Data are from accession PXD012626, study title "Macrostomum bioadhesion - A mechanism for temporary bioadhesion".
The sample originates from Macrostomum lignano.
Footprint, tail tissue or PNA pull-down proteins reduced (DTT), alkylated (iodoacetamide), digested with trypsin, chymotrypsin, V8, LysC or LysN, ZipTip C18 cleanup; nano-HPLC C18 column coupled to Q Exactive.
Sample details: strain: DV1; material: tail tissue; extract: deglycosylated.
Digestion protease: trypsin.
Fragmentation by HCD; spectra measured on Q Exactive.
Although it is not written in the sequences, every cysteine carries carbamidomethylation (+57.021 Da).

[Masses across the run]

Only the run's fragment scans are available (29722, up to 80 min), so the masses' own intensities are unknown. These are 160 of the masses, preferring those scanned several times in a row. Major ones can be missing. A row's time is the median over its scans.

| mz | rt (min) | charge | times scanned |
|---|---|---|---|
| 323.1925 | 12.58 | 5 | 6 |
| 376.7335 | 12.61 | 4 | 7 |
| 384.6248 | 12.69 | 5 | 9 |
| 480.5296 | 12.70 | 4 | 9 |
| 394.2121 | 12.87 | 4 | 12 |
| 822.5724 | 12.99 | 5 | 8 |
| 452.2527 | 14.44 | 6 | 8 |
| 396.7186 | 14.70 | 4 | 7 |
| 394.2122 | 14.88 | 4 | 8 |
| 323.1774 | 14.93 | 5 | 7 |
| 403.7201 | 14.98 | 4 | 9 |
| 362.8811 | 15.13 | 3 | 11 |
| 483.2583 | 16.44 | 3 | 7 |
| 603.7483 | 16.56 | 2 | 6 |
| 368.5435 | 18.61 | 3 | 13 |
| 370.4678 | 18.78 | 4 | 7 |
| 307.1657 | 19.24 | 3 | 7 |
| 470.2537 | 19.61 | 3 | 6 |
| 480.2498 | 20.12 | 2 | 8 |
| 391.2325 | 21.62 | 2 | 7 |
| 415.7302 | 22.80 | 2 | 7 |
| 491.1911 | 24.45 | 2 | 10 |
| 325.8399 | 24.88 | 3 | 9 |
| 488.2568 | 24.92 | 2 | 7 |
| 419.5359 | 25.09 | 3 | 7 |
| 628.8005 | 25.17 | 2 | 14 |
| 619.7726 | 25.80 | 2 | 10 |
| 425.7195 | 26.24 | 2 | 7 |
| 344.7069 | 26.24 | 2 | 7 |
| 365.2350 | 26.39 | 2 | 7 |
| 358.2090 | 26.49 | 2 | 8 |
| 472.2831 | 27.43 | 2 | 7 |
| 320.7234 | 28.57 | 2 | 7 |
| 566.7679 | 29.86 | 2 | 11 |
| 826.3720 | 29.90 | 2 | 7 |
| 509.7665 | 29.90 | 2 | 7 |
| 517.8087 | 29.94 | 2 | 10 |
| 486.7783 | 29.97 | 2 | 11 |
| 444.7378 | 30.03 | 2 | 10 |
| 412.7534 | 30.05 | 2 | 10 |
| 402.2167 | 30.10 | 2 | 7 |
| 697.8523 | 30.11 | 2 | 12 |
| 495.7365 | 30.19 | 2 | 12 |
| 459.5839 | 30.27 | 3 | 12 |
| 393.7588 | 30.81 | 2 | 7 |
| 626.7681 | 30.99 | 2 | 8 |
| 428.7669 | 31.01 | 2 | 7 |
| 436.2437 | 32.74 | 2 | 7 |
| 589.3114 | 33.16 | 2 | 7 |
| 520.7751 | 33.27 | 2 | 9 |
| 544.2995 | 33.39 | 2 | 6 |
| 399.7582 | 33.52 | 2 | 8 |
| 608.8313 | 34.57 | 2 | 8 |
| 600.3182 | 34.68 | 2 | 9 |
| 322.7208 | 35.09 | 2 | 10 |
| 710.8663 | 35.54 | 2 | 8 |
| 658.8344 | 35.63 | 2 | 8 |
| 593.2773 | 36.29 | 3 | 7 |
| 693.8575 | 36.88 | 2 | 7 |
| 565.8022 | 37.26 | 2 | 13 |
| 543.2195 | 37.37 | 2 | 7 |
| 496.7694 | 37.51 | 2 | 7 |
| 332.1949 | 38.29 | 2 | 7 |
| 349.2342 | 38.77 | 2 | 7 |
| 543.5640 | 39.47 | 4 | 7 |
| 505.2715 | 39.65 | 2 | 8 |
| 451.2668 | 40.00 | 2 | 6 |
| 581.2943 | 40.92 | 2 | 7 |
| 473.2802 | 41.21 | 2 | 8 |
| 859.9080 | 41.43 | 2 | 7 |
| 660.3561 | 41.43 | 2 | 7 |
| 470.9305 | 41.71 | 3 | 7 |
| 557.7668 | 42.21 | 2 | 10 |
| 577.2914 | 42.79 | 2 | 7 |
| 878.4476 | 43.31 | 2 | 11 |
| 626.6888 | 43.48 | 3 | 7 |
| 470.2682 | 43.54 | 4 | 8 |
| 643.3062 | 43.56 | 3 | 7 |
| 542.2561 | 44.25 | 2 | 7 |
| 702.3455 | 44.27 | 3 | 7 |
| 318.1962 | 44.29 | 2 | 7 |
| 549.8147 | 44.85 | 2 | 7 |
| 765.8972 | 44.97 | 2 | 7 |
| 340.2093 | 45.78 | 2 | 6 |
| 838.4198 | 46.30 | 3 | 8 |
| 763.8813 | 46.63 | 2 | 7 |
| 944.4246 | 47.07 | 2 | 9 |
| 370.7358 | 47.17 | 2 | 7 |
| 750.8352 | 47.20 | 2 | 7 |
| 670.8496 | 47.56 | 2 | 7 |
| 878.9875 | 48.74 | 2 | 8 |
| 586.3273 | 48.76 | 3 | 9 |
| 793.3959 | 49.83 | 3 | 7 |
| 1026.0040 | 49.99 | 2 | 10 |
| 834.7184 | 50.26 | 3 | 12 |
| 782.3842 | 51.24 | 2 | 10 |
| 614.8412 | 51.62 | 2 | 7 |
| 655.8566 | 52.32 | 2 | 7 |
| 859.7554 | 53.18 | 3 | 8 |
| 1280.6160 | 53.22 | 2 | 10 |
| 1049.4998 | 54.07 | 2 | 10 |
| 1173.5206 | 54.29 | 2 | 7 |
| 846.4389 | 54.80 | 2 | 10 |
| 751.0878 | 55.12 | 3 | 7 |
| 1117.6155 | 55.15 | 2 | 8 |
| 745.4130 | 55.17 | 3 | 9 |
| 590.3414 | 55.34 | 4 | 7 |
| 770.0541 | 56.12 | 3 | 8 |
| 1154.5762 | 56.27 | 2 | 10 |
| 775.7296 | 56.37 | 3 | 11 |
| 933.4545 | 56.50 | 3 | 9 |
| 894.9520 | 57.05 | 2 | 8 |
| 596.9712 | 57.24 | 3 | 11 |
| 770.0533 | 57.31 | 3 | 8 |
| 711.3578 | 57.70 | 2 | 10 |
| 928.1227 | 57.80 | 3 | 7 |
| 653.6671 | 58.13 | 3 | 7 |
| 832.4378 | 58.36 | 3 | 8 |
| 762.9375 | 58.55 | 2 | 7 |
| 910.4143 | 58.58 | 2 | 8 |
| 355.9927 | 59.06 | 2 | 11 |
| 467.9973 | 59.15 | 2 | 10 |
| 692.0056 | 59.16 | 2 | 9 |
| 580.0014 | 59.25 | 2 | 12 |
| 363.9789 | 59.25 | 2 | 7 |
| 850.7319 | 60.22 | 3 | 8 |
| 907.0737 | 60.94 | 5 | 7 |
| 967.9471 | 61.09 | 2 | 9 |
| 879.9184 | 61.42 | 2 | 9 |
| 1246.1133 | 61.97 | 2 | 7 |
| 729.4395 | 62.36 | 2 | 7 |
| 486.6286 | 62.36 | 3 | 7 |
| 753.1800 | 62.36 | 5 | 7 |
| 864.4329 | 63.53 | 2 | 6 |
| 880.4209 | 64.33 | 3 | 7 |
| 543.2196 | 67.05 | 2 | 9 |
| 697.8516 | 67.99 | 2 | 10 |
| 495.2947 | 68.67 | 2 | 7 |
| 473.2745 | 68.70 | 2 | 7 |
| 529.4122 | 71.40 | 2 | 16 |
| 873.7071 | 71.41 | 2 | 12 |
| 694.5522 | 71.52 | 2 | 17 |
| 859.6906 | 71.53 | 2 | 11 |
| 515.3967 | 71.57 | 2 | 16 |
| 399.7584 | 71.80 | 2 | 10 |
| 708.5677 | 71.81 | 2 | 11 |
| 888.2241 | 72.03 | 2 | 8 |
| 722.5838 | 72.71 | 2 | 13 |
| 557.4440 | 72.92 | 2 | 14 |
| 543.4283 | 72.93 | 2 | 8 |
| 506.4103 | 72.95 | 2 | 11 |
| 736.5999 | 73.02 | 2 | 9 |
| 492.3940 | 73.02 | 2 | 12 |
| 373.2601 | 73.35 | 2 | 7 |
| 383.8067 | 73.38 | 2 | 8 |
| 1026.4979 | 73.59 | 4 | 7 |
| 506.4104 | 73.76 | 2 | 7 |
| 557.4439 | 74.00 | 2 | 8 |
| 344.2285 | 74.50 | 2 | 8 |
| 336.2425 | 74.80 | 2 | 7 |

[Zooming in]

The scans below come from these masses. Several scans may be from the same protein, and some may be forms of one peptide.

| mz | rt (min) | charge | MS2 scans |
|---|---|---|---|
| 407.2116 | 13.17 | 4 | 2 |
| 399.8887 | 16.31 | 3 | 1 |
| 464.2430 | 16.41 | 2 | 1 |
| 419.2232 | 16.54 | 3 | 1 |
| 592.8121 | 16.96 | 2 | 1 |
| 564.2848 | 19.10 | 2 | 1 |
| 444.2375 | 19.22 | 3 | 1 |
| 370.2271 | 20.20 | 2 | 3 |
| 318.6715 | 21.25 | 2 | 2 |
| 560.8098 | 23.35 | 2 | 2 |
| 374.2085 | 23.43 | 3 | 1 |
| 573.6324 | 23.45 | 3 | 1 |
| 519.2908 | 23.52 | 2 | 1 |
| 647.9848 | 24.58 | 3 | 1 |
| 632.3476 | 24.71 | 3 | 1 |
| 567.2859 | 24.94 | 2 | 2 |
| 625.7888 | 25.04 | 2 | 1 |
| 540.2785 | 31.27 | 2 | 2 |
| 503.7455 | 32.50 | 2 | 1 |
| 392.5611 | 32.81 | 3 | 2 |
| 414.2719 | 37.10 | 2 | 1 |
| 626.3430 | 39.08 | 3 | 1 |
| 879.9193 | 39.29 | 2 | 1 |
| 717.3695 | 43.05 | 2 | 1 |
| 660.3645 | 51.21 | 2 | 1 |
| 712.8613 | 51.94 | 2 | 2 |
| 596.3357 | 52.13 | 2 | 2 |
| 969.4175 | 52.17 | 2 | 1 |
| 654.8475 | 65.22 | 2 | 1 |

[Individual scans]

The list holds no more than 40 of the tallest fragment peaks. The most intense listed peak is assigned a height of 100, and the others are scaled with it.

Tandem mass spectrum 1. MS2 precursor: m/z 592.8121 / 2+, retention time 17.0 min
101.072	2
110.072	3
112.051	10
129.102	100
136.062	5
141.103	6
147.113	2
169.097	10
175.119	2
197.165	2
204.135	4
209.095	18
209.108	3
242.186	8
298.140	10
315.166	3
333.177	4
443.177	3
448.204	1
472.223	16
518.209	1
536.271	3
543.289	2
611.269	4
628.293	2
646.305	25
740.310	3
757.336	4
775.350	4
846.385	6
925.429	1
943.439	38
Peptide call: IKPAEPTDEGK, near certain
Peak labels:
147.113: y(1)
204.135: y(2)
333.177: y(3)
448.204: y(4)
646.305: y(6)
775.350: y(7)
846.385: y(8)
943.439: y(9)
472.223: y(9)++
536.271: y(10)++
242.186: b(2)
129.102: y(1)-H2O
315.166: y(3)-H2O
628.293: y(6)-H2O
757.336: y(7)-H2O
925.429: y(9)-H2O
298.140: PAE internal
443.177: EPTD internal
611.269: PAEPTD internal

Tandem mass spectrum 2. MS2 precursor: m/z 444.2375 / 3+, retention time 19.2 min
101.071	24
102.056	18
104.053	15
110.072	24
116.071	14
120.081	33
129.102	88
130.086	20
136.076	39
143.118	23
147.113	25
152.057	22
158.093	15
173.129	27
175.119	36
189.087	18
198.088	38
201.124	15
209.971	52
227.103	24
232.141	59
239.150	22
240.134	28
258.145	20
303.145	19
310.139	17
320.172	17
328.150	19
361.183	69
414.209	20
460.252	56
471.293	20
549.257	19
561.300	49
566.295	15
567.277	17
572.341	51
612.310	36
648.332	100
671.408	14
Peptide call: QKPETVSTVEGR, near certain
Peak labels:
175.119: y(1)
232.141: y(2)
361.183: y(3)
460.252: y(4)
561.300: y(5)
648.332: y(6)
158.093: y(1)-NH3
239.150: b(2)-H2O
240.134: b(2)-NH3
566.295: b(5)-H2O
567.277: b(5)-NH3
101.071: a(1)
310.139: PET-H2O internal
328.150: PET internal
102.056: Imm-E

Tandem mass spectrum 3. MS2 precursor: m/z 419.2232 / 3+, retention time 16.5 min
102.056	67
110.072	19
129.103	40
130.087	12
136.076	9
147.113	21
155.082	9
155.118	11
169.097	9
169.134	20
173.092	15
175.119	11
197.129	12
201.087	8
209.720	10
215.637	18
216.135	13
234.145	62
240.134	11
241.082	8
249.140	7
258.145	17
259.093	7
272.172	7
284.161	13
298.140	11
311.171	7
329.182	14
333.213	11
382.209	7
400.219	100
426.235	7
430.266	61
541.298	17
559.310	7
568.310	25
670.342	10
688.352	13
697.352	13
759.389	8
Peptide call: KEAAPAEEPVSK, very likely
Peak labels:
147.113: y(1)
234.145: y(2)
333.213: y(3)
430.266: y(4)
215.637: y(4)++
559.310: y(5)
688.352: y(6)
759.389: y(7)
258.145: b(2)
329.182: b(3)
400.219: b(4)
249.140: b(5)++
568.310: b(6)
697.352: b(7)
129.103: y(1)-H2O
130.087: y(1)-NH3
216.135: y(2)-H2O
541.298: y(5)-H2O
670.342: y(6)-H2O
240.134: b(2)-H2O
311.171: b(3)-H2O
382.209: b(4)-H2O
169.097: AP internal
169.134: PV-CO internal
173.092: EA-CO internal
197.129: PV internal
201.087: EA internal
241.082: EE-H2O internal
259.093: EE internal
284.161: PVS internal
298.140: PAE internal
102.056: Imm-E

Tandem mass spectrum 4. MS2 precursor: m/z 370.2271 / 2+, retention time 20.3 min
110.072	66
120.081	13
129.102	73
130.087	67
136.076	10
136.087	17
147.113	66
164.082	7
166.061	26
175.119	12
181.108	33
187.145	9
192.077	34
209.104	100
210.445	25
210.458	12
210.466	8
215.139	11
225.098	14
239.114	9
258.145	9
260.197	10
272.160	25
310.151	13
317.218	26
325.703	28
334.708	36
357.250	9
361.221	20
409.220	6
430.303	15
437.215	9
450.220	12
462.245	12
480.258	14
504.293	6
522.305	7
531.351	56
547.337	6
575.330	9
Peptide call: AHLSALK, likely
Peak labels:
147.113: y(1)
260.197: y(2)
531.351: y(5)
334.708: y(6)++
209.104: b(2)
409.220: b(4)
480.258: b(5)
129.102: y(1)-H2O
130.087: y(1)-NH3
325.703: y(6)-H2O++
462.245: b(5)-H2O
575.330: b(6)-H2O
181.108: a(2)
361.221: parent-H2O++
272.160: LSA internal
110.072: Imm-H

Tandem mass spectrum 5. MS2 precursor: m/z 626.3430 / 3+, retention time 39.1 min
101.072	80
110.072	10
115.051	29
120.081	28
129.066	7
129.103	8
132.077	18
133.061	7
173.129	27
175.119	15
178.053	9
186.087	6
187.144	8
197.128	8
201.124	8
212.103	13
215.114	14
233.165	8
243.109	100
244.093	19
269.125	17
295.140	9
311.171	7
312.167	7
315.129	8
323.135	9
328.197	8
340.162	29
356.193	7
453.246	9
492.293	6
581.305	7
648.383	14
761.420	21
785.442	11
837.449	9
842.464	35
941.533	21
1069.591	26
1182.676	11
Peptide call: GGQIPNGAIQVGHGVFVAR, near certain
Peak labels:
175.119: y(1)
492.293: y(4)
648.383: y(6)
785.442: y(7)
842.464: y(8)
941.533: y(9)
1069.591: y(10)
1182.676: y(11)
761.420: y(15)++
115.051: b(2)
243.109: b(3)
356.193: b(4)
453.246: b(5)
328.197: y(3)-NH3
215.114: a(3)
129.066: GA internal
186.087: GQ internal
212.103: PN internal
269.125: PNG internal
340.162: PNGA internal
581.305: PNGAIQ internal
101.072: Imm-Q
110.072: Imm-H
120.081: Imm-F

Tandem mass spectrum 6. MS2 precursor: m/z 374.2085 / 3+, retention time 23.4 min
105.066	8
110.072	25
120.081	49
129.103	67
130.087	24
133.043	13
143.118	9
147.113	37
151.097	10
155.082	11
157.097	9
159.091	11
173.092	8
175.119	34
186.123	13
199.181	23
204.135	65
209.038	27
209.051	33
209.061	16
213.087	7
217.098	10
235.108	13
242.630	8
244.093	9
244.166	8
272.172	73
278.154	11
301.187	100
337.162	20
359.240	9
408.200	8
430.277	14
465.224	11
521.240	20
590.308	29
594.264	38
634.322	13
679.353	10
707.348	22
Peptide call: AQHAGELIPGK, near certain
Peak labels:
147.113: y(1)
204.135: y(2)
301.187: y(3)
151.097: y(3)++
337.162: b(3)
408.200: b(4)
465.224: b(5)
594.264: b(6)
707.348: b(7)
129.103: y(1)-H2O
130.087: y(1)-NH3
186.123: y(2)-H2O
679.353: a(7)
110.072: Imm-H

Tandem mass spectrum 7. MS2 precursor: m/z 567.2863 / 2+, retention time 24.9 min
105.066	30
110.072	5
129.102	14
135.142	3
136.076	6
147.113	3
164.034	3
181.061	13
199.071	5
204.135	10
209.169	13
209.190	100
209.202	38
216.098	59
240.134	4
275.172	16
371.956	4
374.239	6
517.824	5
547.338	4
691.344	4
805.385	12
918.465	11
Peptide call: SQINGEMVAGK, near certain
Peak labels:
147.113: y(1)
204.135: y(2)
275.172: y(3)
374.239: y(4)
691.344: y(7)
805.385: y(8)
918.465: y(9)
216.098: b(2)
129.102: y(1)-H2O
199.071: b(2)-NH3

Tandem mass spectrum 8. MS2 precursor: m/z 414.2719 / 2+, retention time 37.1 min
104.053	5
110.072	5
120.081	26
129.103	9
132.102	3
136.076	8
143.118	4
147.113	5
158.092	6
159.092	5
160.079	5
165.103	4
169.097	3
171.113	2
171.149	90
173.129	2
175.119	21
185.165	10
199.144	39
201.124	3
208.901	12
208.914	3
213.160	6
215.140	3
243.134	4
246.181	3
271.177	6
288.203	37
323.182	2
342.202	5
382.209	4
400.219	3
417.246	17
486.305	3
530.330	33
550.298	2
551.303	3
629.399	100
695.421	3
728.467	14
Peptide call: VVVIEIR, near certain
Peak labels:
175.119: y(1)
288.203: y(2)
417.246: y(3)
530.330: y(4)
629.399: y(5)
728.467: y(6)
199.144: b(2)
158.092: y(1)-NH3
271.177: y(2)-NH3
400.219: y(3)-NH3
171.149: a(2)
185.165: VI-CO internal
213.160: VI internal
215.140: IE-CO internal
243.134: IE internal
342.202: VIE internal

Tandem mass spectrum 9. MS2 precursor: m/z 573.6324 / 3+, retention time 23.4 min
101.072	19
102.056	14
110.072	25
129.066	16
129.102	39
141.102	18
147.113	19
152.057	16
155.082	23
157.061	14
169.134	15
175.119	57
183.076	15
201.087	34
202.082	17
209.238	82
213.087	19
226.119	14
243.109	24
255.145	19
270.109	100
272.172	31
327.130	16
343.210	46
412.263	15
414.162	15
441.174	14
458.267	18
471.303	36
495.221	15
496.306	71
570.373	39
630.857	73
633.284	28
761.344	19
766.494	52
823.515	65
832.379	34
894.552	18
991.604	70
Peptide call: AGNSEPGDPAGPVVAKPR, near certain
Peak labels:
175.119: y(1)
272.172: y(2)
471.303: y(4)
570.373: y(5)
766.494: y(7)
823.515: y(8)
412.263: y(8)++
894.552: y(9)
991.604: y(10)
496.306: y(10)++
630.857: y(13)++
129.066: b(2)
243.109: b(3)
255.145: y(2)-NH3
441.174: b(5)-H2O
101.072: a(2)
155.082: PG internal
202.082: NS internal
213.087: DP internal
226.119: PAG internal
270.109: PGD internal
495.221: PGDPAG internal
102.056: Imm-E

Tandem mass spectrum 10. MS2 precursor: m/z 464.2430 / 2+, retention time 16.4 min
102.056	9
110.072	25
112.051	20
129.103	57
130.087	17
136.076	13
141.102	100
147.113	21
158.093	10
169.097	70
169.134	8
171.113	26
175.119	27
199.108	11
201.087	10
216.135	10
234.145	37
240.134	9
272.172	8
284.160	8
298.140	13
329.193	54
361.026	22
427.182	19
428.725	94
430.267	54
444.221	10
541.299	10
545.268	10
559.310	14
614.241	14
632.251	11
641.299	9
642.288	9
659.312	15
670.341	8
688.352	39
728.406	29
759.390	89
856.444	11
Compared with scan 3, this peptide measures about 328.18 Da lighter. The peaks in common include scan 3's y(1), y(2), y(4), y(5), y(6) and y(7). Shifted by that mass: that scan's b(6) to 240.134 (b(3) here).
Peptide call: APAEEPVSK, near certain
Peak labels:
147.113: y(1)
234.145: y(2)
430.267: y(4)
559.310: y(5)
688.352: y(6)
759.390: y(7)
856.444: y(8)
428.725: y(8)++
169.097: b(2)
240.134: b(3)
129.103: y(1)-H2O
130.087: y(1)-NH3
216.135: y(2)-H2O
541.299: y(5)-H2O
670.341: y(6)-H2O
141.102: a(2)
201.087: AE internal
284.160: PVS internal
298.140: PAE internal
427.182: PAEE internal
102.056: Imm-E

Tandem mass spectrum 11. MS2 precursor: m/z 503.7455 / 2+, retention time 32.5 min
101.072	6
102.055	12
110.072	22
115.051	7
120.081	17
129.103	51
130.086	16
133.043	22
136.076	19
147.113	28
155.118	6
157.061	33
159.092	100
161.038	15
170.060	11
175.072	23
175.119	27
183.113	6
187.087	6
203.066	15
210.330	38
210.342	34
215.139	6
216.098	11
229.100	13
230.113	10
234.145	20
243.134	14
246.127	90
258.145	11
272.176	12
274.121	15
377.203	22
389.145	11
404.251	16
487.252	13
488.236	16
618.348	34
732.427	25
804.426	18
Peptide call: SDWLQTEK, likely
Peak labels:
147.113: y(1)
377.203: y(3)
618.348: y(5)
804.426: y(6)
203.066: b(2)
389.145: b(3)
129.103: y(1)-H2O
130.086: y(1)-NH3
258.145: y(2)-H2O
487.252: y(4)-H2O
488.236: y(4)-NH3
175.072: a(2)
101.072: Imm-Q
102.055: Imm-E
159.092: Imm-W

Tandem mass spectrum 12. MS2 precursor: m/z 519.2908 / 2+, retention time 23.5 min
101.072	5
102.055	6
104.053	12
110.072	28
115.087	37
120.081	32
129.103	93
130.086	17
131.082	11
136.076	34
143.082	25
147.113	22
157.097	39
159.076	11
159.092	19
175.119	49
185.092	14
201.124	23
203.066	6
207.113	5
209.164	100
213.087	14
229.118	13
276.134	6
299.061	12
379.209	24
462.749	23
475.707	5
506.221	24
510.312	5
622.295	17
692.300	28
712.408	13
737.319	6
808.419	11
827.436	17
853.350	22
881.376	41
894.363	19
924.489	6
Peptide call: LPDTTHVVR, very likely
Peak labels:
175.119: y(1)
510.312: y(4)
712.408: y(6)
827.436: y(7)
924.489: y(8)
462.749: y(8)++
110.072: Imm-H

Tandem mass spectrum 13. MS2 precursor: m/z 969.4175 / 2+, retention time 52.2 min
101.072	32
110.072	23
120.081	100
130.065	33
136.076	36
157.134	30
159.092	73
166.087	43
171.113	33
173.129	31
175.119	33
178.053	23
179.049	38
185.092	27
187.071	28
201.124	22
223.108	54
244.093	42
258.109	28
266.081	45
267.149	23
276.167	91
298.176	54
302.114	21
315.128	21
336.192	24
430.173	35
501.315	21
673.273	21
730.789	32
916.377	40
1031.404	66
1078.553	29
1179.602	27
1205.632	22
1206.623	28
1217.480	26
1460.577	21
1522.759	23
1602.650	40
Peptide call: unknown

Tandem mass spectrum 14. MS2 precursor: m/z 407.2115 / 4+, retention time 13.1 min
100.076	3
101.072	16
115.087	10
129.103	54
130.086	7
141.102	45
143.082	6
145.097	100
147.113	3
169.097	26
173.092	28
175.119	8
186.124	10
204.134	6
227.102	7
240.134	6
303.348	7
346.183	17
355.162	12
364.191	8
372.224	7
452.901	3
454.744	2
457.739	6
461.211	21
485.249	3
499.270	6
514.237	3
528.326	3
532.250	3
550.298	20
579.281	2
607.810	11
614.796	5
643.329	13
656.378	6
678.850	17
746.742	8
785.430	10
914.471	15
Peptide call: TAPAAN(deam)GKEEQRPAGK, near certain
Peak labels:
147.113: y(1)
204.134: y(2)
372.224: y(4)
528.326: y(5)
656.378: y(6)
785.430: y(7)
914.471: y(8)
457.739: y(8)++
550.298: y(10)++
607.810: y(11)++
643.329: y(12)++
678.850: y(13)++
452.901: y(13)+++
485.249: y(14)+++
364.191: y(14)++++
173.092: b(2)
129.103: y(1)-H2O
130.086: y(1)-NH3
186.124: y(2)-H2O
145.097: a(2)
115.087: AA-CO internal
141.102: AP-CO internal
143.082: AA internal
169.097: AP internal
240.134: APA internal
355.162: PAAN(deam) internal
101.072: Imm-Q

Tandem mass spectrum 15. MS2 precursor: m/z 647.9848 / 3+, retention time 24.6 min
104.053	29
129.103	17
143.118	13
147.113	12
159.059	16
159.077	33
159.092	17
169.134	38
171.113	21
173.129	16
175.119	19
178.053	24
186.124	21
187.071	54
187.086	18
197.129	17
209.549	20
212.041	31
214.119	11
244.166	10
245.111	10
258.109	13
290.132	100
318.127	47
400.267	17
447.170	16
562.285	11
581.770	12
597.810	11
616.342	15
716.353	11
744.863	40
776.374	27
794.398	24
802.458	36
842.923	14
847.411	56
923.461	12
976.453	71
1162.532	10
Peptide call: DAAPVGPSAQVEDKEEATK, very likely
Peak labels:
147.113: y(1)
716.353: y(13)++
744.863: y(14)++
794.398: y(15)++
842.923: y(16)++
562.285: y(16)+++
187.071: b(2)
258.109: b(3)
129.103: y(1)-H2O
159.077: a(2)

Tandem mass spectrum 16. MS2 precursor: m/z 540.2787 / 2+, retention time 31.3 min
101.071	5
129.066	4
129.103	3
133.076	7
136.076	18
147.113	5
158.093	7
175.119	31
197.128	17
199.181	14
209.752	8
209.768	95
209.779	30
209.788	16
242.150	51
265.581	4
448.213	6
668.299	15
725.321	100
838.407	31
Peptide call: GALIGGYSADR, near certain
Peak labels:
175.119: y(1)
448.213: y(4)
668.299: y(6)
725.321: y(7)
838.407: y(8)
129.066: b(2)
242.150: b(3)
158.093: y(1)-NH3
101.071: a(2)
136.076: Imm-Y

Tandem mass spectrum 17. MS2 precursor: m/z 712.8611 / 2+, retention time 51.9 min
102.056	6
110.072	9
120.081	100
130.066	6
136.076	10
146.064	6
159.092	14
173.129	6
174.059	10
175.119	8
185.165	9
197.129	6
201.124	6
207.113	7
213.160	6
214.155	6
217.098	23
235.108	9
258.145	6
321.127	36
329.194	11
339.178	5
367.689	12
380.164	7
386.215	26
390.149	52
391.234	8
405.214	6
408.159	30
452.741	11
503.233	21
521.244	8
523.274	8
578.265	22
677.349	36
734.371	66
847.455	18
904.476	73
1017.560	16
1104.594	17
Peptide call: (ac)-MFSLGLGPGHGPGR, near certain
Peak labels:
175.119: y(1)
329.194: y(3)
386.215: y(4)
523.274: y(5)
677.349: y(7)
339.178: y(7)++
734.371: y(8)
367.689: y(8)++
847.455: y(9)
904.476: y(10)
452.741: y(10)++
1017.560: y(11)
1104.594: y(12)
174.059: b(1)
321.127: b(2)
408.159: b(3)
521.244: b(4)
578.265: b(5)
390.149: b(3)-H2O
503.233: b(4)-H2O
146.064: a(1)
380.164: a(3)
173.129: SL-CO internal
201.124: SL internal
207.113: FS-CO internal
217.098: FS-H2O internal
235.108: FS internal
258.145: SLG internal
405.214: FSLG internal
110.072: Imm-H
120.081: Imm-F

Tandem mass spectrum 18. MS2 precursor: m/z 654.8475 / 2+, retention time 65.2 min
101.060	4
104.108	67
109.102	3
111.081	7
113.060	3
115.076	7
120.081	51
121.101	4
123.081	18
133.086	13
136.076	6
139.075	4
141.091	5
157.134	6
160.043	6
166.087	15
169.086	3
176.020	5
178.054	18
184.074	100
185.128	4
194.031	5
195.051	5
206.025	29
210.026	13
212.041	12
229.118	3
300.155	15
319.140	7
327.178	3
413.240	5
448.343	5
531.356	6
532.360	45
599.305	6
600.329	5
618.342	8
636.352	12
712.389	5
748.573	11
Peptide call: IADLADLINGFF, near certain
Peak labels:
166.087: y(1)
185.128: b(2)
300.155: b(3)
413.240: b(4)
599.305: b(6)
712.389: b(7)
157.134: a(2)
120.081: Imm-F

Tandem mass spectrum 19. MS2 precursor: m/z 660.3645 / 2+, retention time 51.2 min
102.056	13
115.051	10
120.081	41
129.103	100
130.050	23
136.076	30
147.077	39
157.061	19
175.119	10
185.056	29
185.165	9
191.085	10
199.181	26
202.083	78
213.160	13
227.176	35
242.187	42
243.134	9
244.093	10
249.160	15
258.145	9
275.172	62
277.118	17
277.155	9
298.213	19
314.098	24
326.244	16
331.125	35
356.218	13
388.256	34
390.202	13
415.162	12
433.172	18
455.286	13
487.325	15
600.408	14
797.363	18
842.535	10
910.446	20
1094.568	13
Peptide call: SNEFEILVLKQ, near certain
Peak labels:
147.077: y(1)
275.172: y(2)
388.256: y(3)
487.325: y(4)
600.408: y(5)
842.535: y(7)
202.083: b(2)
331.125: b(3)
130.050: y(1)-NH3
258.145: y(2)-NH3
185.056: b(2)-NH3
314.098: b(3)-NH3
185.165: LV-CO internal
199.181: IL-CO internal
213.160: LV internal
227.176: IL internal
242.187: LK internal
243.134: EI internal
244.093: NE internal
277.118: EF internal
326.244: ILV internal
356.218: EIL internal
390.202: FEI internal
455.286: EILV internal
102.056: Imm-E
120.081: Imm-F

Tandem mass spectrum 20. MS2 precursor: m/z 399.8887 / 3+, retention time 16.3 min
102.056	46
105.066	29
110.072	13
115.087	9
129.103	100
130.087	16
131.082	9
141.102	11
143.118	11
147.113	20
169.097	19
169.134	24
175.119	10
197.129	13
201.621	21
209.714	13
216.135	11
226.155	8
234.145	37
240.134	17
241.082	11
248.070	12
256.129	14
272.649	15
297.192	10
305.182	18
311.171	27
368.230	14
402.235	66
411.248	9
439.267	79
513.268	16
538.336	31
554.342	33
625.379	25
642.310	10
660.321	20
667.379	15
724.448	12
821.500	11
Peptide call: KPAAAVEEPASK, near certain
Peak labels:
147.113: y(1)
234.145: y(2)
305.182: y(3)
402.235: y(4)
201.621: y(4)++
660.321: y(6)
226.155: b(2)
297.192: b(3)
368.230: b(4)
439.267: b(5)
538.336: b(6)
667.379: b(7)
129.103: y(1)-H2O
130.087: y(1)-NH3
216.135: y(2)-H2O
513.268: y(5)-H2O
642.310: y(6)-H2O
105.066: b(2)-NH3++
141.102: PA-CO internal
169.097: PA internal
240.134: PAA internal
256.129: PAS internal
311.171: PAAA internal
102.056: Imm-E

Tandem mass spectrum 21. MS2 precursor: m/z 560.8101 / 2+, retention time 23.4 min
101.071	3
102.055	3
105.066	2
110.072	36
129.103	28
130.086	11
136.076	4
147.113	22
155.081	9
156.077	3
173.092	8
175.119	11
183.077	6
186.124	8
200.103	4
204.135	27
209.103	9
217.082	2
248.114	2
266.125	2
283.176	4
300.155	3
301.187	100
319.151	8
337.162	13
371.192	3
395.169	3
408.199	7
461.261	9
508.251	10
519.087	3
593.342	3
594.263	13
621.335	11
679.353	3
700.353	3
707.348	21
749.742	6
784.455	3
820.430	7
The same neutral mass as scan 6, at another charge and at about the same time. Recurring here: scan 6's b(3), b(4), b(6), b(7), y(1), y(2) and y(3).
Peptide call: AQHAGELIPGK, near certain
Peak labels:
147.113: y(1)
204.135: y(2)
301.187: y(3)
784.455: y(8)
461.261: y(9)++
200.103: b(2)
337.162: b(3)
408.199: b(4)
594.263: b(6)
707.348: b(7)
820.430: b(8)
129.103: y(1)-H2O
130.086: y(1)-NH3
186.124: y(2)-H2O
283.176: y(3)-H2O
183.077: b(2)-NH3
319.151: b(3)-H2O
679.353: a(7)
155.081: PG internal
209.103: HA internal
266.125: QH internal
300.155: GEL internal
371.192: AGEL internal
395.169: HAGE internal
101.071: Imm-Q
102.055: Imm-E
110.072: Imm-H

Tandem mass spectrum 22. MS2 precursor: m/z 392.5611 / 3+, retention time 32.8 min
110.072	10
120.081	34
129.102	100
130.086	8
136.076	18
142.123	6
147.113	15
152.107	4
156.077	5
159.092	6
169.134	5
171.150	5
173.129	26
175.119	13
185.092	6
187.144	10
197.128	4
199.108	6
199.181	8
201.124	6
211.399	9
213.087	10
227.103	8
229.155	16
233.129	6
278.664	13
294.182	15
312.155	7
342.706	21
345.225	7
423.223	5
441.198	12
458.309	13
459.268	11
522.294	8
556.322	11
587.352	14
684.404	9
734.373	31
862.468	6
Peptide call: LTVKPDVEFK, near certain
Peak labels:
147.113: y(1)
294.182: y(2)
423.223: y(3)
522.294: y(4)
734.373: y(6)
862.468: y(7)
129.102: y(1)-H2O
130.086: y(1)-NH3
197.128: b(2)-H2O
187.144: a(2)
312.155: PDV internal
441.198: PDVE internal
120.081: Imm-F

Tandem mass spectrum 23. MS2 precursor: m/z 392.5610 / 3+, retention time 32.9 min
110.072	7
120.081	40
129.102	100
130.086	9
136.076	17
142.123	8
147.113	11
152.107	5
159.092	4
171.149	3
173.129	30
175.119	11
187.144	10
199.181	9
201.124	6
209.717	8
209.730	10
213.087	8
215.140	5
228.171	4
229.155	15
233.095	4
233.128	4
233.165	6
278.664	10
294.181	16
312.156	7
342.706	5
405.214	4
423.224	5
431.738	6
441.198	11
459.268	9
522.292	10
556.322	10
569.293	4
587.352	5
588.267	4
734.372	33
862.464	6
Same precursor as scan 22 and at about the same time. Recurring here: scan 22's y(1), y(2), y(3), y(4), y(6) and y(7).
Peptide call: LTVKPDVEFK, near certain
Peak labels:
147.113: y(1)
294.181: y(2)
423.224: y(3)
522.292: y(4)
734.372: y(6)
862.464: y(7)
431.738: y(7)++
215.140: b(2)
129.102: y(1)-H2O
130.086: y(1)-NH3
405.214: y(3)-H2O
187.144: a(2)
312.156: PDV internal
441.198: PDVE internal
588.267: PDVEF internal
120.081: Imm-F

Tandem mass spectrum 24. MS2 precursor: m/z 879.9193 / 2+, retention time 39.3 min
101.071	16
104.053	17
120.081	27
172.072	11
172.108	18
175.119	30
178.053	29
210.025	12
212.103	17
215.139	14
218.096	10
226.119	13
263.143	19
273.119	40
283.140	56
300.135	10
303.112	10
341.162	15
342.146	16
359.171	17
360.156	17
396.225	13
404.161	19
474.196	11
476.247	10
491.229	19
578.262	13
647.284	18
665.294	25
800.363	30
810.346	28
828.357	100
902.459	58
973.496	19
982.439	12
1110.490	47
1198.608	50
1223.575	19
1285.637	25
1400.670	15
Peptide call: NPFDSPQAPESLSVDR, near certain
Peak labels:
175.119: y(1)
476.247: y(4)
902.459: y(8)
973.496: y(9)
1198.608: y(11)
1285.637: y(12)
1400.670: y(13)
212.103: b(2)
359.171: b(3)
474.196: b(4)
273.119: y(2)-NH3
341.162: b(3)-H2O
342.146: b(3)-NH3
360.156: PFD internal
101.071: Imm-Q
120.081: Imm-F

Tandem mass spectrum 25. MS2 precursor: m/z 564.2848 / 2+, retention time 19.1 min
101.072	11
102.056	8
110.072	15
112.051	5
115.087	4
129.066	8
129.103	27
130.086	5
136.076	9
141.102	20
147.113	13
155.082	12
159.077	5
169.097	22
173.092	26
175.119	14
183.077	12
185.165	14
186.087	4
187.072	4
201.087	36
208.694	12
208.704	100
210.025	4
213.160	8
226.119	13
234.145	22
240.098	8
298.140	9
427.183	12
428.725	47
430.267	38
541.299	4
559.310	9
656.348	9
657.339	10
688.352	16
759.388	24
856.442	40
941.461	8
Relative to scan 3, this peptide measures about 128.09 Da lighter. Shared peaks include that scan's y(1), y(2), y(4), y(5), y(6) and y(7). Moved by the same mass: that scan's b(3) to 201.087 (b(2) here).
Peptide call: EAAPAEEPVSK, near certain
Peak labels:
147.113: y(1)
234.145: y(2)
430.267: y(4)
559.310: y(5)
688.352: y(6)
759.388: y(7)
856.442: y(8)
428.725: y(8)++
201.087: b(2)
129.103: y(1)-H2O
130.086: y(1)-NH3
541.299: y(5)-H2O
183.077: b(2)-H2O
102.056: a(1)
173.092: a(2)
141.102: AP-CO internal
169.097: AP internal
298.140: PAE internal
427.183: PAEE internal

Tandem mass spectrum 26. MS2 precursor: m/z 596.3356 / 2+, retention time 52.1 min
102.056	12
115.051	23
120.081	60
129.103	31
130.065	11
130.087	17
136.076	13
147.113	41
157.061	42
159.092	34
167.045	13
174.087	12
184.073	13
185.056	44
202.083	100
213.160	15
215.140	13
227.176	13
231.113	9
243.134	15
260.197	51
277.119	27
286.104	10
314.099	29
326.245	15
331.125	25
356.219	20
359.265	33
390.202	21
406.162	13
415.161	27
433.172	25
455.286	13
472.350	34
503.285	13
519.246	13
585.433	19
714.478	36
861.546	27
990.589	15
Against scan 19, this peptide measures about 128.06 Da lighter. The peaks in common include scan 19's b(2) and b(3). Shifted by that mass: that scan's y(2) to 147.113 (y(1) here), y(3) to 260.197 (y(2) here), y(4) to 359.265 (y(3) here), y(5) to 472.350 (y(4) here), y(7) to 714.478 (y(6) here).
Peptide call: SNEFEILVLK, near certain
Peak labels:
147.113: y(1)
260.197: y(2)
359.265: y(3)
472.350: y(4)
585.433: y(5)
714.478: y(6)
861.546: y(7)
990.589: y(8)
202.083: b(2)
331.125: b(3)
129.103: y(1)-H2O
130.087: y(1)-NH3
184.073: b(2)-H2O
185.056: b(2)-NH3
314.099: b(3)-NH3
174.087: a(2)
213.160: LV internal
215.140: EI-CO internal
227.176: IL internal
243.134: EI internal
277.119: EF internal
326.245: ILV internal
356.219: EIL internal
390.202: FEI internal
406.162: EFE internal
455.286: EILV internal
503.285: FEIL internal
519.246: EFEI internal
102.056: Imm-E
120.081: Imm-F

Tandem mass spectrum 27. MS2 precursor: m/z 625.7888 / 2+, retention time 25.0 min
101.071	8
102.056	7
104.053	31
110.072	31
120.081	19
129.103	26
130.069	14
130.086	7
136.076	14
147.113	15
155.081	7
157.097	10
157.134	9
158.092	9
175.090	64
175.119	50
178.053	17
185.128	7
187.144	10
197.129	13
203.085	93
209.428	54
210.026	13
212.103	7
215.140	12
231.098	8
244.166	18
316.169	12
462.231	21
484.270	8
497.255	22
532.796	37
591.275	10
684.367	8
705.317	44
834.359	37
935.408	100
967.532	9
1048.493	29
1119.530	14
Peptide call: MAITENETADR, near certain
Peak labels:
175.119: y(1)
462.231: y(4)
591.275: y(5)
705.317: y(6)
834.359: y(7)
935.408: y(8)
1048.493: y(9)
1119.530: y(10)
203.085: b(2)
316.169: b(3)
158.092: y(1)-NH3
175.090: a(2)
157.134: AI-CO internal
185.128: AI internal
187.144: IT-CO internal
197.129: IT-H2O internal
215.140: IT internal
231.098: TE internal
102.056: Imm-E
104.053: Imm-M

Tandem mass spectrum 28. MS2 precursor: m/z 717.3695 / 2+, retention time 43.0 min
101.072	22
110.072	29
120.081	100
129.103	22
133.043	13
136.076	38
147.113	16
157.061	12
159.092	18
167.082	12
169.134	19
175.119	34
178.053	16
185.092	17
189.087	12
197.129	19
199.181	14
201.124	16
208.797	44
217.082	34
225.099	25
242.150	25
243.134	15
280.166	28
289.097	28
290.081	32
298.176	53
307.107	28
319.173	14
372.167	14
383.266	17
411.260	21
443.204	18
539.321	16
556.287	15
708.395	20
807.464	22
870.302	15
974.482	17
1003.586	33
Peptide call: SDGGNPVVGYLVEK, very likely
Peak labels:
147.113: y(1)
708.395: y(6)
807.464: y(7)
1003.586: y(9)
129.103: y(1)-H2O
136.076: Imm-Y

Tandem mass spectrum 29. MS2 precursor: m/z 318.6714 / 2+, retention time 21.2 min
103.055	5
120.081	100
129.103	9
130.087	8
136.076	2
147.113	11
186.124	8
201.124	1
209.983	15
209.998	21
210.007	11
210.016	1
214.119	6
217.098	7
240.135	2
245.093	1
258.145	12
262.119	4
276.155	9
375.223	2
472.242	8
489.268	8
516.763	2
Peptide call: none found

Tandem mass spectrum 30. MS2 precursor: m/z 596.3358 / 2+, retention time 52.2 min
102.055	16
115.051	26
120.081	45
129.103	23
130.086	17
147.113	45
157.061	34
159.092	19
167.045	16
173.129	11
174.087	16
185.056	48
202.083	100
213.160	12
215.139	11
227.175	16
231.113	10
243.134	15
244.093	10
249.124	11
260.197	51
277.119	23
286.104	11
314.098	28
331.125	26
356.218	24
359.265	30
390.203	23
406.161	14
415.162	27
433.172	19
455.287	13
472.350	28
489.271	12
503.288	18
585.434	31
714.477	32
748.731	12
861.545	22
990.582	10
Same precursor as scan 26 and at about the same time. Recurring here: scan 26's y(1), y(2), y(3), y(4), y(5), y(6), y(7) and y(8).
Peptide call: SNEFEILVLK, near certain
Peak labels:
147.113: y(1)
260.197: y(2)
359.265: y(3)
472.350: y(4)
585.434: y(5)
714.477: y(6)
861.545: y(7)
990.582: y(8)
202.083: b(2)
331.125: b(3)
129.103: y(1)-H2O
130.086: y(1)-NH3
185.056: b(2)-NH3
314.098: b(3)-NH3
174.087: a(2)
213.160: LV internal
215.139: EI-CO internal
227.175: IL internal
243.134: EI internal
244.093: NE internal
249.124: EF-CO internal
277.119: EF internal
356.218: EIL internal
390.203: FEI internal
406.161: EFE internal
455.287: EILV internal
503.288: FEIL internal
102.055: Imm-E
120.081: Imm-F

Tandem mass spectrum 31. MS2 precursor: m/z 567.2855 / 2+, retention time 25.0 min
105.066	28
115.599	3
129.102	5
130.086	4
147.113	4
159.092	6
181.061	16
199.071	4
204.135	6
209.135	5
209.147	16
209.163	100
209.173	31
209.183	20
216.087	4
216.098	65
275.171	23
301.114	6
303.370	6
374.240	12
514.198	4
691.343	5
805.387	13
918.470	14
Same precursor as scan 7 and at about the same time. Shared peaks include scan 7's b(2), y(1), y(2), y(3), y(4), y(7), y(8) and y(9).
Peptide call: SQINGEMVAGK, near certain
Peak labels:
147.113: y(1)
204.135: y(2)
275.171: y(3)
374.240: y(4)
691.343: y(7)
805.387: y(8)
918.470: y(9)
216.098: b(2)
129.102: y(1)-H2O
130.086: y(1)-NH3
199.071: b(2)-NH3
301.114: NGE internal

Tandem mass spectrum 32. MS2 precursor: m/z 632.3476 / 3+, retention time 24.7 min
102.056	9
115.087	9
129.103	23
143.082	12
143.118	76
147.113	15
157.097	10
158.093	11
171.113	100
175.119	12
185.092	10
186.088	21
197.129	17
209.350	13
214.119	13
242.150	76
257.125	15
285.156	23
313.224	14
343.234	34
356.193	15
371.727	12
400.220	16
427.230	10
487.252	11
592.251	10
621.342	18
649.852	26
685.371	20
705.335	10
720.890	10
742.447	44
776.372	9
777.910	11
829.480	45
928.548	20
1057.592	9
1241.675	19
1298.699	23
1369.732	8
Peptide call: VAAVNAAGPSEVSPSSKPVK, near certain
Peak labels:
147.113: y(1)
343.234: y(3)
742.447: y(7)
371.727: y(7)++
829.480: y(8)
928.548: y(9)
1057.592: y(10)
1241.675: y(12)
621.342: y(12)++
1298.699: y(13)
649.852: y(13)++
1369.732: y(14)
685.371: y(14)++
720.890: y(15)++
777.910: y(16)++
171.113: b(2)
242.150: b(3)
129.103: y(1)-H2O
143.118: a(2)
115.087: AA-CO internal
143.082: AA internal
157.097: PS-CO internal
158.093: NA-CO internal
185.092: PS internal
186.088: NA internal
197.129: PV internal
214.119: VN internal
257.125: NAA internal
285.156: AVN internal
356.193: AAVN internal
400.220: PSSK internal
102.056: Imm-E

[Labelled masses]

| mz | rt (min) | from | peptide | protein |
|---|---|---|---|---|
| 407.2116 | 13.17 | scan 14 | TAPAAN(deam)GKEEQRPAGK | non-specific serine/threonine protein kinase (A0A267EX76) |
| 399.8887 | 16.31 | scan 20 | KPAAAVEEPASK | non-specific serine/threonine protein kinase (A0A267EX76) |
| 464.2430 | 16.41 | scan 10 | APAEEPVSK | non-specific serine/threonine protein kinase (A0A267EX76) |
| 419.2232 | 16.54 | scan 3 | KEAAPAEEPVSK | non-specific serine/threonine protein kinase (A0A267EX76) |
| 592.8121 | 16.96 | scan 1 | IKPAEPTDEGK | non-specific serine/threonine protein kinase (A0A267EX76) |
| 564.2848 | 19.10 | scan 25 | EAAPAEEPVSK | non-specific serine/threonine protein kinase (A0A267EX76) |
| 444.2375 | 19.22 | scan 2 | QKPETVSTVEGR | non-specific serine/threonine protein kinase (A0A267EX76) |
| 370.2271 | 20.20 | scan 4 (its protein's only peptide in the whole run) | AHLSALK (uncertain) | NAD-dependent epimerase/dehydratase domain-containing protein (A0A267H1T7), if the peptide is right (rests on one peptide) |
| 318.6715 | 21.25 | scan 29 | unknown | - |
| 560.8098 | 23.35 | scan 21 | AQHAGELIPGK | Uncharacterized protein (A0A267G073) |
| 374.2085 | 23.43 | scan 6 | AQHAGELIPGK | Uncharacterized protein (A0A267G073) |
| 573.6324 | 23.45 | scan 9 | AGNSEPGDPAGPVVAKPR | non-specific serine/threonine protein kinase (A0A267EX76) |
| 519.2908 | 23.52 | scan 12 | LPDTTHVVR | non-specific serine/threonine protein kinase (A0A267EX76) |
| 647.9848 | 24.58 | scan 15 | DAAPVGPSAQVEDKEEATK | non-specific serine/threonine protein kinase (A0A267EX76) |
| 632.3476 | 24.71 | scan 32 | VAAVNAAGPSEVSPSSKPVK | non-specific serine/threonine protein kinase (A0A267EX76) |
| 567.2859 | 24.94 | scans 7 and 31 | SQINGEMVAGK | Uncharacterized protein (A0A267G073) |
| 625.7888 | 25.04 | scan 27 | MAITENETADR | a variant or close relative of non-specific serine/threonine protein kinase (A0A267EX76) |
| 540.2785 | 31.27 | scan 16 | GALIGGYSADR | Uncharacterized protein (A0A267G073) |
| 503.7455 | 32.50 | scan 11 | SDWLQTEK (uncertain) | non-specific serine/threonine protein kinase (A0A267EX76), if the peptide is right |
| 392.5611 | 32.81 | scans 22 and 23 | LTVKPDVEFK | non-specific serine/threonine protein kinase (A0A267EX76) |
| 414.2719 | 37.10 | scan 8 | VVVIEIR | non-specific serine/threonine protein kinase (A0A267EX76) |
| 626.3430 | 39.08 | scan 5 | GGQIPNGAIQVGHGVFVAR | Uncharacterized protein (A0A267G073) |
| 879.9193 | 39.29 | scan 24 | NPFDSPQAPESLSVDR | non-specific serine/threonine protein kinase (A0A267EX76) |
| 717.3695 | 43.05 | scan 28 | SDGGNPVVGYLVEK | non-specific serine/threonine protein kinase (A0A267EX76) |
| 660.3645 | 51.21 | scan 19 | SNEFEILVLKQ | Uncharacterized protein (A0A267G073) |
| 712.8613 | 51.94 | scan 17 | (ac)-MFSLGLGPGHGPGR | Uncharacterized protein (A0A267G073) |
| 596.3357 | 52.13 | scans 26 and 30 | SNEFEILVLK | Uncharacterized protein (A0A267G073) |
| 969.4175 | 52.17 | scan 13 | unknown | - |
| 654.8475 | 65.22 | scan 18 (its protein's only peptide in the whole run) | IADLADLINGFF | Uncharacterized protein (A0A267FJH3) (rests on one peptide) |

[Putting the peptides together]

- Scans 1, 2, 3, 8, 9, 10, 12, 14, 15, 20, 22, 23, 24, 25, 27, 28 and 32: 16 peptides of non-specific serine/threonine protein kinase (BOX15_Mlig034205g3, A0A267EX76) or of its close relatives. Scan 11 may belong here too.
- Scans 5, 6, 7, 16, 17, 19, 21, 26, 30 and 31: 7 peptides of Uncharacterized protein (BOX15_Mlig007819g1, A0A267G073). These scans cover residues 1-14, 38-67, 117-127, 135-145 and 164-174 of its 174 residues.